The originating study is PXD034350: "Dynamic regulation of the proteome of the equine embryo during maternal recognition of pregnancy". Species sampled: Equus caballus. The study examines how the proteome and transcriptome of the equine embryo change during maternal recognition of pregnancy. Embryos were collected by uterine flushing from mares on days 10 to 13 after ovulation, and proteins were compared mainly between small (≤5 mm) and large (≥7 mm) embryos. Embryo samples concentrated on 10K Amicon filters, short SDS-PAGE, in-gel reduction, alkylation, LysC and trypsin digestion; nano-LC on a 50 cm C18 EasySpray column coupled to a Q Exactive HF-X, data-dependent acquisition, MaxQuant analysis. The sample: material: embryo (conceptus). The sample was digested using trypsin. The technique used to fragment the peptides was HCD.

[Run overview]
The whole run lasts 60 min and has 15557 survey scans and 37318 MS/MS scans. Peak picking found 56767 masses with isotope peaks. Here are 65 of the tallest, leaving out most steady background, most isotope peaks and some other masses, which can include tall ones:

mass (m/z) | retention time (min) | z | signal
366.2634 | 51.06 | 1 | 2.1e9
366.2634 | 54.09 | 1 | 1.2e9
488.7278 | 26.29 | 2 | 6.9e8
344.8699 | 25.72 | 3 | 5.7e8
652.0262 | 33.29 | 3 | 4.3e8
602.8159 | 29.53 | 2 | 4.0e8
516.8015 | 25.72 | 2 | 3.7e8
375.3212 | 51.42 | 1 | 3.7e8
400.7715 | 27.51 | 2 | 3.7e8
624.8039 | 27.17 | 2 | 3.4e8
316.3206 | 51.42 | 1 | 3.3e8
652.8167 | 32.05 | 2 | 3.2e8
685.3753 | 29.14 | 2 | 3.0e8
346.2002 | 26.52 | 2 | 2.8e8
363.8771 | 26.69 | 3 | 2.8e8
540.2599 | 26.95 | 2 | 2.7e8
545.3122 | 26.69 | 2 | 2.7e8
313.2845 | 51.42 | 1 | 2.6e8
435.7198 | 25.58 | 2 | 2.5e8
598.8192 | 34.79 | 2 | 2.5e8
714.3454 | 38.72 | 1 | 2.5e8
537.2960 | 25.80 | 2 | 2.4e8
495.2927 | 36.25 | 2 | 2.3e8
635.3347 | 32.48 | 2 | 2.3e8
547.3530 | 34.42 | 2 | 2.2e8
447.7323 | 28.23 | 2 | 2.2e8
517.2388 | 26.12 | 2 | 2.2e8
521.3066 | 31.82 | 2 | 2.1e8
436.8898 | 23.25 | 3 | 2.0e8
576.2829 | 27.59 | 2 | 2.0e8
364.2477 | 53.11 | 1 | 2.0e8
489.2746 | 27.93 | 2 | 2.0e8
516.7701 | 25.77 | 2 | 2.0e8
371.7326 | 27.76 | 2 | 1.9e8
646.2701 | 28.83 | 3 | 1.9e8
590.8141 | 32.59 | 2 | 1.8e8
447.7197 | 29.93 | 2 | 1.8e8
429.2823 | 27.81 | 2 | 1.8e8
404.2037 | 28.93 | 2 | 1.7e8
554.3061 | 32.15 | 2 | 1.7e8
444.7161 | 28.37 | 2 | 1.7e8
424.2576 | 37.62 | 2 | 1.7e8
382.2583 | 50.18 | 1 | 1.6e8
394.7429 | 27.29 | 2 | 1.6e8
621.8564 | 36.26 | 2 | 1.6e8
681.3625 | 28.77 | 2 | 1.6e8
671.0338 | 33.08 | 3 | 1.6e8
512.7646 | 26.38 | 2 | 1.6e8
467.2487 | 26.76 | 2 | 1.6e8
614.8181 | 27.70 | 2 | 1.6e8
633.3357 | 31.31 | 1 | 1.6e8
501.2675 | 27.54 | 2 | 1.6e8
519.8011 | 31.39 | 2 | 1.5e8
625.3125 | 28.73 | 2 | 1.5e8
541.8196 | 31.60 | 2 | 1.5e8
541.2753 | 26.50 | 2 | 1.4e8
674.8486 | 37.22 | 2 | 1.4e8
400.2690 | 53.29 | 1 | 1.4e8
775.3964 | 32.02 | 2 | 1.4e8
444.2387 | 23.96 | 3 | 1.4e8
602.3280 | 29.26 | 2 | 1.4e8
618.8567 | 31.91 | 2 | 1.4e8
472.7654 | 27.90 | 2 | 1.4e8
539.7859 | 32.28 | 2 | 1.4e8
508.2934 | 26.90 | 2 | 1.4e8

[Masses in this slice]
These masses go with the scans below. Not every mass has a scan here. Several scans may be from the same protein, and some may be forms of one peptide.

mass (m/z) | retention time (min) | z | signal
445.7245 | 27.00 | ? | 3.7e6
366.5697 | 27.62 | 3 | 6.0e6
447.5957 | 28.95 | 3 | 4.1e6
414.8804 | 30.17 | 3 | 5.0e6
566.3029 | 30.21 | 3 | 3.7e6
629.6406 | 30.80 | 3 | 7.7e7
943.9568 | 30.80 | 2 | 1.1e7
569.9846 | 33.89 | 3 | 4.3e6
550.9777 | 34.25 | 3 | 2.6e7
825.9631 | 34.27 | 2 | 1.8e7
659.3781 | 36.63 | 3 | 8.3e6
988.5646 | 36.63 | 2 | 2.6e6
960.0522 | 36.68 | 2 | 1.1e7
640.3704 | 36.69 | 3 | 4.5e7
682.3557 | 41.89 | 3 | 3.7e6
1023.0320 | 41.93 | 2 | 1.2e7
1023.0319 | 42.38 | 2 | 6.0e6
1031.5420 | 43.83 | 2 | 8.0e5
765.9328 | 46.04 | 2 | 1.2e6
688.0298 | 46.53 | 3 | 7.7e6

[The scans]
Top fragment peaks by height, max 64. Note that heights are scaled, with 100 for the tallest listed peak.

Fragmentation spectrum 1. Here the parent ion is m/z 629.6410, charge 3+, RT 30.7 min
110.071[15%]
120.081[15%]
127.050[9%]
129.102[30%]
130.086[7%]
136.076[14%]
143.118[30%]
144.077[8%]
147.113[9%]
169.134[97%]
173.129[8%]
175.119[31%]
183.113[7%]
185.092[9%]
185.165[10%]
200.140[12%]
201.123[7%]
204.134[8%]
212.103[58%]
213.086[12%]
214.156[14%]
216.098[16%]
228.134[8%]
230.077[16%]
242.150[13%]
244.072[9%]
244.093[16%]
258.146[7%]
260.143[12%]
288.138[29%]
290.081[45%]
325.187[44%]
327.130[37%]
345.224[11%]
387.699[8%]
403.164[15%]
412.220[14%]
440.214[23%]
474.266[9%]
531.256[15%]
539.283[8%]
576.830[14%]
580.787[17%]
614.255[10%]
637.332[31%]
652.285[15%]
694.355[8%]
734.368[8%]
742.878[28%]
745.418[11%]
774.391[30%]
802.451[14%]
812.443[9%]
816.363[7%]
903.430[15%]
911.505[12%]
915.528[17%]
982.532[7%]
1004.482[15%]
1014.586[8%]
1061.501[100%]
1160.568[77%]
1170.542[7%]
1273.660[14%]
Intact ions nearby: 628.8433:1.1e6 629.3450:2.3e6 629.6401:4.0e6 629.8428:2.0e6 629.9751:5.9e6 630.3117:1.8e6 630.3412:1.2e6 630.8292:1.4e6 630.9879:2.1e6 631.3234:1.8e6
Ranking:
1. [Carbamyl]-IMDPNIVGTEHYEVAR (good, 85%)
Source protein: H(+)-transporting two-sector ATPase (ATP5F1B, A0A9L0TKA3)
Matched peaks: 175.119 y(1), 345.224 y(3), 474.266 y(4), 637.332 y(5), 774.391 y(6), 387.699 y(6)^2+, 903.430 y(7), 1004.482 y(8), 1061.501 y(9), 531.256 y(9)^2+, 1160.568 y(10), 580.787 y(10)^2+, 1273.660 y(11), 694.355 y(12)^2+, 742.878 y(13)^2+, 288.138 b(2), 403.164 b(3), 614.255 b(5), 734.368 y(13)-NH3^2+, 129.102 a(1), 260.143 a(2), 185.092 internal DP-CO, 200.140 internal NI-CO, 212.103 internal PN, 213.086 internal DP, 228.134 internal NI, 258.146 internal VGT, 325.187 internal PNI, 327.130 internal DPN, 440.214 internal DPNI, 110.071 immonium H, 136.076 immonium Y

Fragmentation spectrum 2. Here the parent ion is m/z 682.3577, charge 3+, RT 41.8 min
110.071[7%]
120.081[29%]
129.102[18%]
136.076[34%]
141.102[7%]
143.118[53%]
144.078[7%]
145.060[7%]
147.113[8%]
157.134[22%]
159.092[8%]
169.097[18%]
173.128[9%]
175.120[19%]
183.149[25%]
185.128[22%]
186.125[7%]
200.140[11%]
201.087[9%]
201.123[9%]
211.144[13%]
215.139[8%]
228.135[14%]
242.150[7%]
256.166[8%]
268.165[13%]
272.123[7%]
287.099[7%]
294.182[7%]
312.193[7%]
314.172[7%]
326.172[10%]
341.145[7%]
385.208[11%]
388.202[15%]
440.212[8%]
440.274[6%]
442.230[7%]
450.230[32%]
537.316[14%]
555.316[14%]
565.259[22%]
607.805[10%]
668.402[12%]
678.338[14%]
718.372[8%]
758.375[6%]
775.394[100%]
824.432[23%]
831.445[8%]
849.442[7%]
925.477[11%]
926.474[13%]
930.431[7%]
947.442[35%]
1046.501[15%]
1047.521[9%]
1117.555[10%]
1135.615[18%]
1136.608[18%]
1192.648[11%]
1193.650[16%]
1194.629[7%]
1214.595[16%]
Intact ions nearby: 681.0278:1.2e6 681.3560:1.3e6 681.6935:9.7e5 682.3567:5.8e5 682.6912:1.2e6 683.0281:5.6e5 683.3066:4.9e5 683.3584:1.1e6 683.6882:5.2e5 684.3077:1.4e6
Ranking:
1. AIAELGIYPAVD[Carbamidomethyl]PLDSTSR (good, 90%)
Source protein: H(+)-transporting two-sector ATPase (ATP5F1B, A0A9L0TKA3)
Matched peaks: 175.120 y(1), 450.230 y(4), 565.259 y(5), 678.338 y(6), 775.394 y(7), 388.202 y(7)^2+, 947.442 y(8), 1046.501 y(9), 1117.555 y(10), 1214.595 y(11), 607.805 y(11)^2+, 185.128 b(2), 256.166 b(3), 385.208 b(4), 555.316 b(6), 668.402 b(7), 758.375 y(7)-NH3, 930.431 y(8)-NH3, 157.134 a(2), 141.102 internal PA-CO, 169.097 internal PA, 183.149 internal PL-CO, 201.087 internal AE, 211.144 internal PL, 268.165 internal PAV, 272.123 internal VD[Carbamidomethyl], 314.172 internal IAE, 326.172 internal PLD, 440.212 internal PAVD[Carbamidomethyl], 136.076 immonium Y

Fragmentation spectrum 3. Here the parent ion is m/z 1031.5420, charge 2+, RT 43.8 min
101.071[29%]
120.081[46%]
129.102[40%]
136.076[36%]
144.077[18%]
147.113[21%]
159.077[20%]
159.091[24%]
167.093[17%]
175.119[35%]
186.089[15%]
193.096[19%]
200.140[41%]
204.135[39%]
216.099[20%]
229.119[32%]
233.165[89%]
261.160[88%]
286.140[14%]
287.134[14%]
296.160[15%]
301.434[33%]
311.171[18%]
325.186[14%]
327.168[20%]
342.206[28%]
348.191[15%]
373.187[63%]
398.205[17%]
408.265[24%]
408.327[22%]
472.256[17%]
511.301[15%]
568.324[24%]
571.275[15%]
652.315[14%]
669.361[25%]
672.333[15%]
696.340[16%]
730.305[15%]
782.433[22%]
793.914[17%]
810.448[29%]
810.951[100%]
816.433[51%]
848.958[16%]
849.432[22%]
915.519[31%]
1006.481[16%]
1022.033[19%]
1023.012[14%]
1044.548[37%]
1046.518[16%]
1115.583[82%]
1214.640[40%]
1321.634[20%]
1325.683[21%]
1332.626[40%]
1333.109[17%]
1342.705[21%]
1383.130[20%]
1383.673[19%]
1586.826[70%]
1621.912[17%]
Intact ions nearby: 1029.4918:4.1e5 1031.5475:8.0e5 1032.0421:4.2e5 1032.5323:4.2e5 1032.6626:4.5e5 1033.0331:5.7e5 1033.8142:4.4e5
Ranking:
1. FLSQPFQVAEVFTGH[Carbamidomethyl]LGK (fair, 75%)
Source protein: H(+)-transporting two-sector ATPase (ATP5F1B, A0A9L0TKA3), if the peptide is right
Matched peaks: 147.113 y(1), 204.135 y(2), 511.301 y(4), 568.324 y(5), 669.361 y(6), 816.433 y(7), 915.519 y(8), 1044.548 y(9), 1115.583 y(10), 1214.640 y(11), 1342.705 y(12), 1586.826 y(14), 793.914 y(14)^2+, 261.160 b(2), 348.191 b(3), 129.102 y(1)-H2O, 1325.683 y(12)-NH3, 848.958 y(15)-H2O^2+, 849.432 y(15)-NH3^2+, 233.165 a(2), 1023.012 precursor-NH3^2+, 159.077 internal TG, 216.099 internal SQ, 229.119 internal EV, 373.187 internal QPF, 472.256 internal PFQV, 672.333 internal PFQVAE, 101.071 immonium Q, 120.081 immonium F

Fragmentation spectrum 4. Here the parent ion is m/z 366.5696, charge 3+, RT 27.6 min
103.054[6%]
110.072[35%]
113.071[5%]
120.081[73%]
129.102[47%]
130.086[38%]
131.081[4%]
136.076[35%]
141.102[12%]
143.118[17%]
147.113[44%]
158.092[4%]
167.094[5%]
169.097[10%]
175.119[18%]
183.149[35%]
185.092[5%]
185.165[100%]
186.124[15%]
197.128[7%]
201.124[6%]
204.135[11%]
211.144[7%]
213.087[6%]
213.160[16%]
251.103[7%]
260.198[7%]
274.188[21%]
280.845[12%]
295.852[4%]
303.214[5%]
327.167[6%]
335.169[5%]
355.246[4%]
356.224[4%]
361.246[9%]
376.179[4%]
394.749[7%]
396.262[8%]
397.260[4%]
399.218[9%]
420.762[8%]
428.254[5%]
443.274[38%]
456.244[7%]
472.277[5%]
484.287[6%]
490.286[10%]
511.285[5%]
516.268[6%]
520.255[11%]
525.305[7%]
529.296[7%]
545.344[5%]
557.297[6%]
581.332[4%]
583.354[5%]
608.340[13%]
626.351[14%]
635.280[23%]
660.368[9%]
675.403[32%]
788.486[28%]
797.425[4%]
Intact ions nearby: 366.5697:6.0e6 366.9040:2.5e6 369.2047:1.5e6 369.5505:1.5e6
Ranking:
1. LVPLK[Carbamidomethyl]ETIK (fair, 70%)
2. LVPLKE[Carbamidomethyl]TIK (speculative, 5%)
Positional isomers that this scan does not fully resolve.
Source protein: H(+)-transporting two-sector ATPase (ATP5F1B, A0A9L0TKA3), if the peptide is right
Matched peaks, assuming the first: 147.113 y(1), 260.198 y(2), 361.246 y(3), 490.286 y(4), 675.403 y(5), 788.486 y(6), 394.749 y(6)^2+, 443.274 y(7)^2+, 295.852 y(7)^3+, 213.160 b(2), 129.102 y(1)-H2O, 130.086 y(1)-NH3, 472.277 y(4)-H2O, 185.165 a(2), 396.262 internal PLK[Carbamidomethyl], 428.254 internal LK[Carbamidomethyl]E, 525.305 internal PLK[Carbamidomethyl]E, 529.296 internal LK[Carbamidomethyl]ET, 626.351 internal PLK[Carbamidomethyl]ET

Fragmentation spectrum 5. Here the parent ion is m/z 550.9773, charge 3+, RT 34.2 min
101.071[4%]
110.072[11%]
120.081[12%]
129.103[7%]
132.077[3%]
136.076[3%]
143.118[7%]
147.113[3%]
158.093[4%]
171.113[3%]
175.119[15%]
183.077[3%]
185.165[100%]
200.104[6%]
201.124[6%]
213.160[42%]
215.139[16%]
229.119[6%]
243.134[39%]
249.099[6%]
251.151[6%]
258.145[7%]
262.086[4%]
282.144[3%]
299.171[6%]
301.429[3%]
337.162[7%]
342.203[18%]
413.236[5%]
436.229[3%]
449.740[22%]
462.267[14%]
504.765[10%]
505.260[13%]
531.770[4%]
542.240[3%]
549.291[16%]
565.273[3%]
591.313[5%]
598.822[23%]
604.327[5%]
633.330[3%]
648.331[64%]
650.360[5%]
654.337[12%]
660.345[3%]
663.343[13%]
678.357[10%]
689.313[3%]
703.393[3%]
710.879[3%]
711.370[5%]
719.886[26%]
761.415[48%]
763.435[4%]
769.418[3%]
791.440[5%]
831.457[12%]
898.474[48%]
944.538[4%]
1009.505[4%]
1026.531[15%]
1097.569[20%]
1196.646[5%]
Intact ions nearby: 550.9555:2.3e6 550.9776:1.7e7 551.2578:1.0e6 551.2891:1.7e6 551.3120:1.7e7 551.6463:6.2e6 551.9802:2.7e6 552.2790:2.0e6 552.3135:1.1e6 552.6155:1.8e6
Ranking:
1. LVLEVAQHLGESTVR (firm, 99%)
Source protein: H(+)-transporting two-sector ATPase (ATP5F1B, A0A9L0TKA3)
Matched peaks: 175.119 y(1), 462.267 y(4), 591.313 y(5), 648.331 y(6), 761.415 y(7), 898.474 y(8), 449.740 y(8)^2+, 1026.531 y(9), 1097.569 y(10), 549.291 y(10)^2+, 1196.646 y(11), 598.822 y(11)^2+, 663.343 y(12)^2+, 719.886 y(13)^2+, 769.418 y(14)^2+, 213.160 b(2), 158.093 y(1)-NH3, 1009.505 y(9)-NH3, 504.765 y(9)-H2O^2+, 505.260 y(9)-NH3^2+, 654.337 y(12)-H2O^2+, 710.879 y(13)-H2O^2+, 711.370 y(13)-NH3^2+, 185.165 a(2), 143.118 internal VA-CO, 171.113 internal VA, 200.104 internal AQ, 201.124 internal TV, 215.139 internal LE-CO, 229.119 internal EV, 243.134 internal LE, 251.151 internal HL, 299.171 internal VAQ, 337.162 internal AQH, 342.203 internal VLE, 436.229 internal VAQH, 101.071 immonium Q, 110.072 immonium H

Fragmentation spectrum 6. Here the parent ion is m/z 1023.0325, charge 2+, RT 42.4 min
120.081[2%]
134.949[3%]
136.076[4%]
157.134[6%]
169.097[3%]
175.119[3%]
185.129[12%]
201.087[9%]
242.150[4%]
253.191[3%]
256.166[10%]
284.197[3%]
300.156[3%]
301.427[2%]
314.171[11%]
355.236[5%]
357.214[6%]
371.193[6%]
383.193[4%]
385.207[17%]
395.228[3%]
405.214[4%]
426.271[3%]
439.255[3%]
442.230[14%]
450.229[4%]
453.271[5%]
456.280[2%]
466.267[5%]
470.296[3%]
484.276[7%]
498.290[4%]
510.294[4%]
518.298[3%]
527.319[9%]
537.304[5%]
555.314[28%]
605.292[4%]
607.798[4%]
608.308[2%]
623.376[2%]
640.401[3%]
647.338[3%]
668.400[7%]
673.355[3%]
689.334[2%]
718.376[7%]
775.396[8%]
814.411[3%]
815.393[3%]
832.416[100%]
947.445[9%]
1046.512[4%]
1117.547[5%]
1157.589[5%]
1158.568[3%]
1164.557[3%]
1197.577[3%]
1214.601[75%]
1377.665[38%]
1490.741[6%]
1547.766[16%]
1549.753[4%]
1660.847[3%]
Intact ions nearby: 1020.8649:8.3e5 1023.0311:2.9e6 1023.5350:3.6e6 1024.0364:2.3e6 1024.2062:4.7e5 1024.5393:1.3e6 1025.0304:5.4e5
Same neutral mass as scan 2, in a different charge state. A modification may sit on another residue here, which would move the fragments between the two sites. Shared peaks include scan 2's b(7), y(1), y(4), y(8), y(9), y(10), y(11) and y(11)^2+.
Ranking:
1. AIAELGIYPAVDPLD[Carbamidomethyl]STSR (fair, 70%)
Source protein: H(+)-transporting two-sector ATPase (ATP5F1B, A0A9L0TKA3), if the peptide is right
Matched peaks: 175.119 y(1), 450.229 y(4), 832.416 y(7), 947.445 y(8), 1046.512 y(9), 1117.547 y(10), 1214.601 y(11), 607.798 y(11)^2+, 1377.665 y(12), 689.334 y(12)^2+, 1490.741 y(13), 1547.766 y(14), 1660.847 y(15), 185.129 b(2), 256.166 b(3), 385.207 b(4), 498.290 b(5), 555.314 b(6), 668.400 b(7), 814.411 y(7)-H2O, 815.393 y(7)-NH3, 1197.577 y(11)-NH3, 537.304 b(6)-H2O, 157.134 a(2), 357.214 a(4), 470.296 a(5), 527.319 a(6), 640.401 a(7), 169.097 internal PA, 201.087 internal AE, 284.197 internal LGI, 300.156 internal ELG, 314.171 internal IAE, 371.193 internal AELG, 383.193 internal PLD[Carbamidomethyl], 136.076 immonium Y

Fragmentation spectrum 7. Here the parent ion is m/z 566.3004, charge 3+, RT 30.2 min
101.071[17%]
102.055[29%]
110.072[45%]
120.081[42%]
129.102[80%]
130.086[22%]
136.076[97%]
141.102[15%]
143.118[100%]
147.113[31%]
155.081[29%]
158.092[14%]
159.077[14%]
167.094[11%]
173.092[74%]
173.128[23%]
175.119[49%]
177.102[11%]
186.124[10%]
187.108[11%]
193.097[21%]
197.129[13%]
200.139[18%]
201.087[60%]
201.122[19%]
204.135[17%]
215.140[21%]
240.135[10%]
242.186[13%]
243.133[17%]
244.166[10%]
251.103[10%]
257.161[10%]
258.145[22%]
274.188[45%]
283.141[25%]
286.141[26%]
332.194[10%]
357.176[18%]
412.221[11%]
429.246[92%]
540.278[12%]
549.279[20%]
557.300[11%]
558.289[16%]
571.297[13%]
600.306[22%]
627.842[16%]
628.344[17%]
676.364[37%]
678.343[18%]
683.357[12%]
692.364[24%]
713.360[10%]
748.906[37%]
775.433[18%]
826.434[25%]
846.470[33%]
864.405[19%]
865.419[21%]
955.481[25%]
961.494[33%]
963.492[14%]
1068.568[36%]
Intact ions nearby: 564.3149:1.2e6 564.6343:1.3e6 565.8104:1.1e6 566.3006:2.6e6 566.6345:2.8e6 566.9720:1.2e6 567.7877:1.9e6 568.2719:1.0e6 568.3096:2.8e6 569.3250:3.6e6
Ranking:
1. AELEIQRDALEPGQK (firm, 99%)
Source protein: Adenine phosphoribosyltransferase (APRT, F6RHD5)
Matched peaks: 147.113 y(1), 332.194 y(3), 429.246 y(4), 558.289 y(5), 571.297 y(10)^2+, 627.842 y(11)^2+, 692.364 y(12)^2+, 748.906 y(13)^2+, 201.087 b(2), 955.481 b(8), 683.357 b(12)^2+, 129.102 y(1)-H2O, 130.086 y(1)-NH3, 257.161 y(2)-H2O, 258.145 y(2)-NH3, 412.221 y(4)-NH3, 540.278 y(5)-H2O, 173.092 a(2), 283.141 internal PGQ, 101.071 immonium Q, 102.055 immonium E, 628.344 y(11)^2+ 13C

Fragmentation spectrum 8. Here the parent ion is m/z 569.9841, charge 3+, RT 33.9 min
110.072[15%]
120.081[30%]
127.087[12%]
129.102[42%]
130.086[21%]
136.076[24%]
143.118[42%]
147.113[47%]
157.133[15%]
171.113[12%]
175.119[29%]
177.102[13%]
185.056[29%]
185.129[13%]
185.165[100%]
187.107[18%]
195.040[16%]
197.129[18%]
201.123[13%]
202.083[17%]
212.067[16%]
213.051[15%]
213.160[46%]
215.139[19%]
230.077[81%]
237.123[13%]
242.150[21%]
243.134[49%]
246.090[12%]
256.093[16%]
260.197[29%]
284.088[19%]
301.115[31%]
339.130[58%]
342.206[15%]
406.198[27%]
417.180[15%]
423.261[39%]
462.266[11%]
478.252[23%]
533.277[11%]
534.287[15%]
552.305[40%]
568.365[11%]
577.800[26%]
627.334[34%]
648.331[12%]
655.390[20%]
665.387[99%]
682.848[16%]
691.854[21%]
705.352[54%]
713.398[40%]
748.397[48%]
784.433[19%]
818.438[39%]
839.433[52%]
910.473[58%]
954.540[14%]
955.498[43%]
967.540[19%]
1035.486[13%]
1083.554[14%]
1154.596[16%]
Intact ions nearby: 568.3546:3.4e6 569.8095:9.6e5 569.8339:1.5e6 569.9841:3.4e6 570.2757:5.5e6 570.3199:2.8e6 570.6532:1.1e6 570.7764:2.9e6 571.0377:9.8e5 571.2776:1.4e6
Relative to scan 5, this peptide measures about 57.02 Da heavier. Shared peaks include that scan's b(2), y(1) and y(4). Shifted by that mass, divided by the ion's charge: scan 5's y(5) to 648.331, y(6) to 705.352, y(7) to 818.438, y(8) to 955.498, y(8)^2+ to 478.252.
Ranking:
1. LVLEVAQHLGE[Carbamidomethyl]STVR (good, 90%)
Source protein: H(+)-transporting two-sector ATPase (ATP5F1B, A0A9L0TKA3)
Matched peaks: 175.119 y(1), 462.266 y(4), 648.331 y(5), 705.352 y(6), 818.438 y(7), 955.498 y(8), 478.252 y(8)^2+, 1083.554 y(9), 1154.596 y(10), 577.800 y(10)^2+, 627.334 y(11)^2+, 691.854 y(12)^2+, 748.397 y(13)^2+, 213.160 b(2), 533.277 y(9)-H2O^2+, 682.848 y(12)-H2O^2+, 185.165 a(2), 110.072 immonium H

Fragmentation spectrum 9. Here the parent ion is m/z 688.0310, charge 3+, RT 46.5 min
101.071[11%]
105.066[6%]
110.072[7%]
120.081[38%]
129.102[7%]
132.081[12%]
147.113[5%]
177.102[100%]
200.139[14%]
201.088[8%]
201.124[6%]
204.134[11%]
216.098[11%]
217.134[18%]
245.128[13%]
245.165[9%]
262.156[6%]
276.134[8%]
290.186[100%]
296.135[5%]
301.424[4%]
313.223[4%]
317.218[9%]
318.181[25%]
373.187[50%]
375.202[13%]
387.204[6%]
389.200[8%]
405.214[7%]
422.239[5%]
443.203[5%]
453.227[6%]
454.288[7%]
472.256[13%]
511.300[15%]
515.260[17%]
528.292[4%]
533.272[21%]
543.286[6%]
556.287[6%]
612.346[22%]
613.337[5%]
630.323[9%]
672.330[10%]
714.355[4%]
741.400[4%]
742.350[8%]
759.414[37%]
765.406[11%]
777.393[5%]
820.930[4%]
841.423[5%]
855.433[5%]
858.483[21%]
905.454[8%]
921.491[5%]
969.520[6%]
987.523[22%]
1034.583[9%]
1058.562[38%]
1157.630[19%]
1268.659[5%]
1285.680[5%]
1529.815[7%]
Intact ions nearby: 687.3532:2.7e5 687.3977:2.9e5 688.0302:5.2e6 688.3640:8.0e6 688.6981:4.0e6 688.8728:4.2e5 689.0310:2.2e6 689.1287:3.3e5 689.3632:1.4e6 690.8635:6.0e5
Ranking:
1. [Carbamidomethyl]-FLSQPFQVAEVFTGHLGK (fair, 70%)
Source protein: H(+)-transporting two-sector ATPase (ATP5F1B, A0A9L0TKA3), if the peptide is right
Matched peaks: 147.113 y(1), 204.134 y(2), 317.218 y(3), 511.300 y(5), 612.346 y(6), 759.414 y(7), 858.483 y(8), 987.523 y(9), 1058.562 y(10), 1157.630 y(11), 1285.680 y(12), 1529.815 y(14), 765.406 y(14)^2+, 318.181 b(2), 405.214 b(3), 533.272 b(4), 630.323 b(5), 777.393 b(6), 905.454 b(7), 129.102 y(1)-H2O, 741.400 y(7)-H2O, 969.520 y(9)-H2O, 1268.659 y(12)-NH3, 820.930 y(15)-NH3^2+, 387.204 b(3)-H2O, 515.260 b(4)-H2O, 177.102 a(1), 290.186 a(2), 201.088 internal AE, 201.124 internal LS, 216.098 internal SQ, 217.134 internal PF-CO, 245.128 internal PF, 276.134 internal FQ, 296.135 internal TGH, 373.187 internal QPF, 375.202 internal FQV, 443.203 internal FTGH, 472.256 internal PFQV, 672.330 internal PFQVAE, 101.071 immonium Q, 110.072 immonium H, 120.081 immonium F

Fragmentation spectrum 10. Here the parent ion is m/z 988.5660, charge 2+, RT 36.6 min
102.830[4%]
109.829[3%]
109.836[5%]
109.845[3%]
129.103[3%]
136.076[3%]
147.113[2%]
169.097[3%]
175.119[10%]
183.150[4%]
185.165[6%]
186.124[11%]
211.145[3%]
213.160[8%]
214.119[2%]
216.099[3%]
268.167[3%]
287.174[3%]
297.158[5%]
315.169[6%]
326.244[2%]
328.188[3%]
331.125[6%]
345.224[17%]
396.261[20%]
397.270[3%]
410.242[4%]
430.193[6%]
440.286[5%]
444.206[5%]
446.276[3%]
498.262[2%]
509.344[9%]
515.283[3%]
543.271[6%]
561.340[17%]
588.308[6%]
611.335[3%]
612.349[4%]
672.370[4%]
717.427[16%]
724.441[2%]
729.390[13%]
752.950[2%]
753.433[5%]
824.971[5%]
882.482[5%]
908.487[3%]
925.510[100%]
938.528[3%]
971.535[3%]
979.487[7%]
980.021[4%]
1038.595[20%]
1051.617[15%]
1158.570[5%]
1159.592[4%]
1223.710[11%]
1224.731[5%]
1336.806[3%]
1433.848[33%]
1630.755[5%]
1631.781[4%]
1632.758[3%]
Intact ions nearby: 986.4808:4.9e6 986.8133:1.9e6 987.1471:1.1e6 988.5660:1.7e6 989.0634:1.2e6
Ranking:
1. VLDSGAPIK[Carbamidomethyl]IPVGPETLGR (good, 90%)
Source protein: H(+)-transporting two-sector ATPase (ATP5F1B, A0A9L0TKA3)
Matched peaks: 175.119 y(1), 345.224 y(3), 446.276 y(4), 672.370 y(6), 729.390 y(7), 925.510 y(9), 1038.595 y(10), 1223.710 y(11), 1336.806 y(12), 1433.848 y(13), 717.427 y(13)^2+, 752.950 y(14)^2+, 824.971 y(16)^2+, 882.482 y(17)^2+, 213.160 b(2), 328.188 b(3), 543.271 b(6), 938.528 b(9), 1051.617 b(10), 908.487 y(9)-NH3, 185.165 a(2), 515.283 a(6), 169.097 internal AP, 183.150 internal PI-CO, 211.145 internal PI, 216.099 internal SGA, 331.125 internal DSGA, 396.261 internal PIK[Carbamidomethyl], 509.344 internal PIK[Carbamidomethyl]I

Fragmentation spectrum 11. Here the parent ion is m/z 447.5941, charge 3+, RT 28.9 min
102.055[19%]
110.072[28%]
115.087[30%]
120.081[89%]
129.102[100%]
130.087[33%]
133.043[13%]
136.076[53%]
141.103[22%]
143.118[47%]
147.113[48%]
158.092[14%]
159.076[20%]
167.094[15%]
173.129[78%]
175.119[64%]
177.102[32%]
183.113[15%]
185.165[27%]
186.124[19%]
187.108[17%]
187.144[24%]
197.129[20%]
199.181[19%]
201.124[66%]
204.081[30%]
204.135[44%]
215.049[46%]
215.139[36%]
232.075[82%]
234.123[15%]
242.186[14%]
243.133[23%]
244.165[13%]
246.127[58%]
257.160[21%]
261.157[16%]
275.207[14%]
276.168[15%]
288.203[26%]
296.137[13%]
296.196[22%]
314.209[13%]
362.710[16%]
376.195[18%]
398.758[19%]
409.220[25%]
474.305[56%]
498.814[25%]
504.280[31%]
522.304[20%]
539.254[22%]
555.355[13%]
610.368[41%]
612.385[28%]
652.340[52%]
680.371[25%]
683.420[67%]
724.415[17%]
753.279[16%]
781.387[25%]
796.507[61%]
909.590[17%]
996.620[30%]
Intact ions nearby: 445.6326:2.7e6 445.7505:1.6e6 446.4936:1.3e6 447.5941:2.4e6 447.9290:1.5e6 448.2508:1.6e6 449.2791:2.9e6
Ranking:
1. AC[Carbamidomethyl]ISLLASHLKK (firm, 99%)
Source protein: Adenine phosphoribosyltransferase (APRT, F6RHD5)
Matched peaks: 147.113 y(1), 275.207 y(2), 612.385 y(5), 683.420 y(6), 796.507 y(7), 398.758 y(7)^2+, 909.590 y(8), 996.620 y(9), 498.814 y(9)^2+, 555.355 y(10)^2+, 232.075 b(2), 129.102 y(1)-H2O, 130.087 y(1)-NH3, 204.081 a(2), 296.137 internal ASH, 296.196 internal ISL-H2O, 314.209 internal ISL, 409.220 internal LASH, 110.072 immonium H, 133.043 immonium C(cam)

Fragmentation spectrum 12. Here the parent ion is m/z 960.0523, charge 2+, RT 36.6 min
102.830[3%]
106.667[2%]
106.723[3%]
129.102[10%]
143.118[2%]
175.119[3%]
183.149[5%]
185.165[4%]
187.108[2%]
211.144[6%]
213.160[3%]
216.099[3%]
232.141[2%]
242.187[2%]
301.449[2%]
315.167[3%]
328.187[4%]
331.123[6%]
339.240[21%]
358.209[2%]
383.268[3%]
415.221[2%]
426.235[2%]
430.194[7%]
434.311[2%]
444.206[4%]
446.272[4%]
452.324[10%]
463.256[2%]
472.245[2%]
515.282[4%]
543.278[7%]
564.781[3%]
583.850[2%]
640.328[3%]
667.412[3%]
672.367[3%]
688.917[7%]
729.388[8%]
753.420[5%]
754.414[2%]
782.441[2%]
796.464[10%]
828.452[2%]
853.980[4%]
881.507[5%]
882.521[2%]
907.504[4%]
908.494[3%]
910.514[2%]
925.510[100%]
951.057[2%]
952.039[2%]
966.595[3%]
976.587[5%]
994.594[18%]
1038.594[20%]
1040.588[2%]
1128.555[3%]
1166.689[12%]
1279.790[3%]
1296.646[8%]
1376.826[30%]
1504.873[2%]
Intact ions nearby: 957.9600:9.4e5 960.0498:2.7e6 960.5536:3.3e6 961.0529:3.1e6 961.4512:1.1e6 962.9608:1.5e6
Relative to scan 10, this peptide measures about 57.03 Da lighter. The peaks in common include scan 10's b(3), b(6), y(1), y(4), y(6), y(7), y(9) and y(10). Moved by the same mass: that scan's b(9) to 881.507, b(10) to 994.594, y(11) to 1166.689, y(12) to 1279.790, y(13) to 1376.826.
Ranking:
1. VLDSGAPIKIPVGPETLGR (firm, 99%)
Source protein: H(+)-transporting two-sector ATPase (ATP5F1B, A0A9L0TKA3)
Matched peaks: 175.119 y(1), 232.141 y(2), 446.272 y(4), 672.367 y(6), 729.388 y(7), 828.452 y(8), 925.510 y(9), 463.256 y(9)^2+, 1038.594 y(10), 1166.689 y(11), 583.850 y(11)^2+, 1279.790 y(12), 1376.826 y(13), 688.917 y(13)^2+, 1504.873 y(15), 796.464 y(16)^2+, 853.980 y(17)^2+, 910.514 y(18)^2+, 213.160 b(2), 328.187 b(3), 415.221 b(4), 472.245 b(5), 543.278 b(6), 640.328 b(7), 753.420 b(8), 881.507 b(9), 994.594 b(10), 907.504 y(9)-H2O, 908.494 y(9)-NH3, 976.587 b(10)-H2O, 185.165 a(2), 515.282 a(6), 966.595 a(10), 951.057 precursor-H2O^2+, 183.149 internal PI-CO, 211.144 internal PI, 216.099 internal SGA, 242.187 internal IK, 331.123 internal DSGA, 339.240 internal PIK, 452.324 internal PIKI

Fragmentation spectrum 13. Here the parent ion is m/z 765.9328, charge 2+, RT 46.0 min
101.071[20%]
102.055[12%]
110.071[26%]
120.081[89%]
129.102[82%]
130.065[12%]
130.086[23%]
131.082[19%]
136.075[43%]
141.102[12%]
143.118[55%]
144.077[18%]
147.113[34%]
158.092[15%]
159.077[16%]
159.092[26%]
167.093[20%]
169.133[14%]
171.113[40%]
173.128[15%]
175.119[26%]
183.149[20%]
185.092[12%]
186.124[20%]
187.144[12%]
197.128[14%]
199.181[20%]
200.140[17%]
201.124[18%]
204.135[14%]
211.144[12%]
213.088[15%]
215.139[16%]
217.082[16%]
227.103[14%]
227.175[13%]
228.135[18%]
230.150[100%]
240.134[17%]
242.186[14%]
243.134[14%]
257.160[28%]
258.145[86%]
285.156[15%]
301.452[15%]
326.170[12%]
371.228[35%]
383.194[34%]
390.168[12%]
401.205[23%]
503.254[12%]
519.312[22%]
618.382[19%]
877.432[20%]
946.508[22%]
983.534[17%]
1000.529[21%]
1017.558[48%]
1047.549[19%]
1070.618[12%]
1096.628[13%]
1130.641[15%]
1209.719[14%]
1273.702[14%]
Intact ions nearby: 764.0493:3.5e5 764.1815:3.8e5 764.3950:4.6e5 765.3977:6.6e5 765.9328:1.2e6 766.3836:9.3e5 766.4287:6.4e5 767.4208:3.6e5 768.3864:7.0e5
Ranking:
1. [Carbamidomethyl]-TVLIM[Oxidation]ELINNVAK (tentative, 40%)
Source protein: H(+)-transporting two-sector ATPase (ATP5F1B, A0A9L0TKA3), if the peptide is right
Matched peaks: 147.113 y(1), 1047.549 y(9), 1273.702 y(11), 159.077 b(1), 258.145 b(2), 371.228 b(3), 129.102 y(1)-H2O, 130.086 y(1)-NH3, 200.140 y(2)-H2O, 201.124 y(2)-NH3, 1096.628 y(10)-CH4SO, 1209.719 y(11)-CH4SO, 240.134 b(2)-H2O, 131.082 a(1), 230.150 a(2), 285.156 internal NVA, 390.168 internal IM[Oxidation]E, 503.254 internal LIM[Oxidation]E, 102.055 immonium E

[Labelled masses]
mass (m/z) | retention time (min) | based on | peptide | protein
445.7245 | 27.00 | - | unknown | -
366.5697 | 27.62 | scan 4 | LVPLK[Carbamidomethyl]ETIK (uncertain) | ATP5F1B, if the peptide is right
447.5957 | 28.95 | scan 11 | AC[Carbamidomethyl]ISLLASHLKK | APRT
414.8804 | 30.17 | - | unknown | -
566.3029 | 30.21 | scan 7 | AELEIQRDALEPGQK | APRT
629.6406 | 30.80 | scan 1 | [Carbamyl]-IMDPNIVGTEHYEVAR | ATP5F1B
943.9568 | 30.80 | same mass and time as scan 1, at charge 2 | [Carbamyl]-IMDPNIVGTEHYEVAR | ATP5F1B
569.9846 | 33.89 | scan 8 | LVLEVAQHLGE[Carbamidomethyl]STVR | ATP5F1B
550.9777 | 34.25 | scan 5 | LVLEVAQHLGESTVR | ATP5F1B
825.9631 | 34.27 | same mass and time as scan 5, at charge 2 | LVLEVAQHLGESTVR | ATP5F1B
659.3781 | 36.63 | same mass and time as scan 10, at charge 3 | VLDSGAPIK[Carbamidomethyl]IPVGPETLGR | ATP5F1B
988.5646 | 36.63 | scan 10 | VLDSGAPIK[Carbamidomethyl]IPVGPETLGR | ATP5F1B
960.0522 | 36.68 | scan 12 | VLDSGAPIKIPVGPETLGR | ATP5F1B
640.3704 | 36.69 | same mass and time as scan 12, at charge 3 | VLDSGAPIKIPVGPETLGR | ATP5F1B
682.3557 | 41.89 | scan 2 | AIAELGIYPAVD[Carbamidomethyl]PLDSTSR | ATP5F1B
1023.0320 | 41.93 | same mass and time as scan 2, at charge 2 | AIAELGIYPAVD[Carbamidomethyl]PLDSTSR | ATP5F1B
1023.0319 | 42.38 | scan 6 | AIAELGIYPAVDPLD[Carbamidomethyl]STSR (uncertain) | ATP5F1B, if the peptide is right
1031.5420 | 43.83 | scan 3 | FLSQPFQVAEVFTGH[Carbamidomethyl]LGK (uncertain) | ATP5F1B, if the peptide is right
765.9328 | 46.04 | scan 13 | [Carbamidomethyl]-TVLIM[Oxidation]ELINNVAK (only a guess) | ATP5F1B, if the peptide is right
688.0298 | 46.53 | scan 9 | [Carbamidomethyl]-FLSQPFQVAEVFTGHLGK (uncertain) | ATP5F1B, if the peptide is right

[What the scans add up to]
- Scans 1, 2, 5, 8, 10 and 12: 4 peptides of H(+)-transporting two-sector ATPase (ATP5F1B, A0A9L0TKA3). These scans cover residues 150-164, 180-198 and 390-424 of its 530 residues. Scans 3, 4, 6, 9 and 13 may belong here too.
- Scans 7 and 11: 2 peptides of Adenine phosphoribosyltransferase (APRT, F6RHD5). These scans cover residues 45-56 and 112-126 of its 184 residues.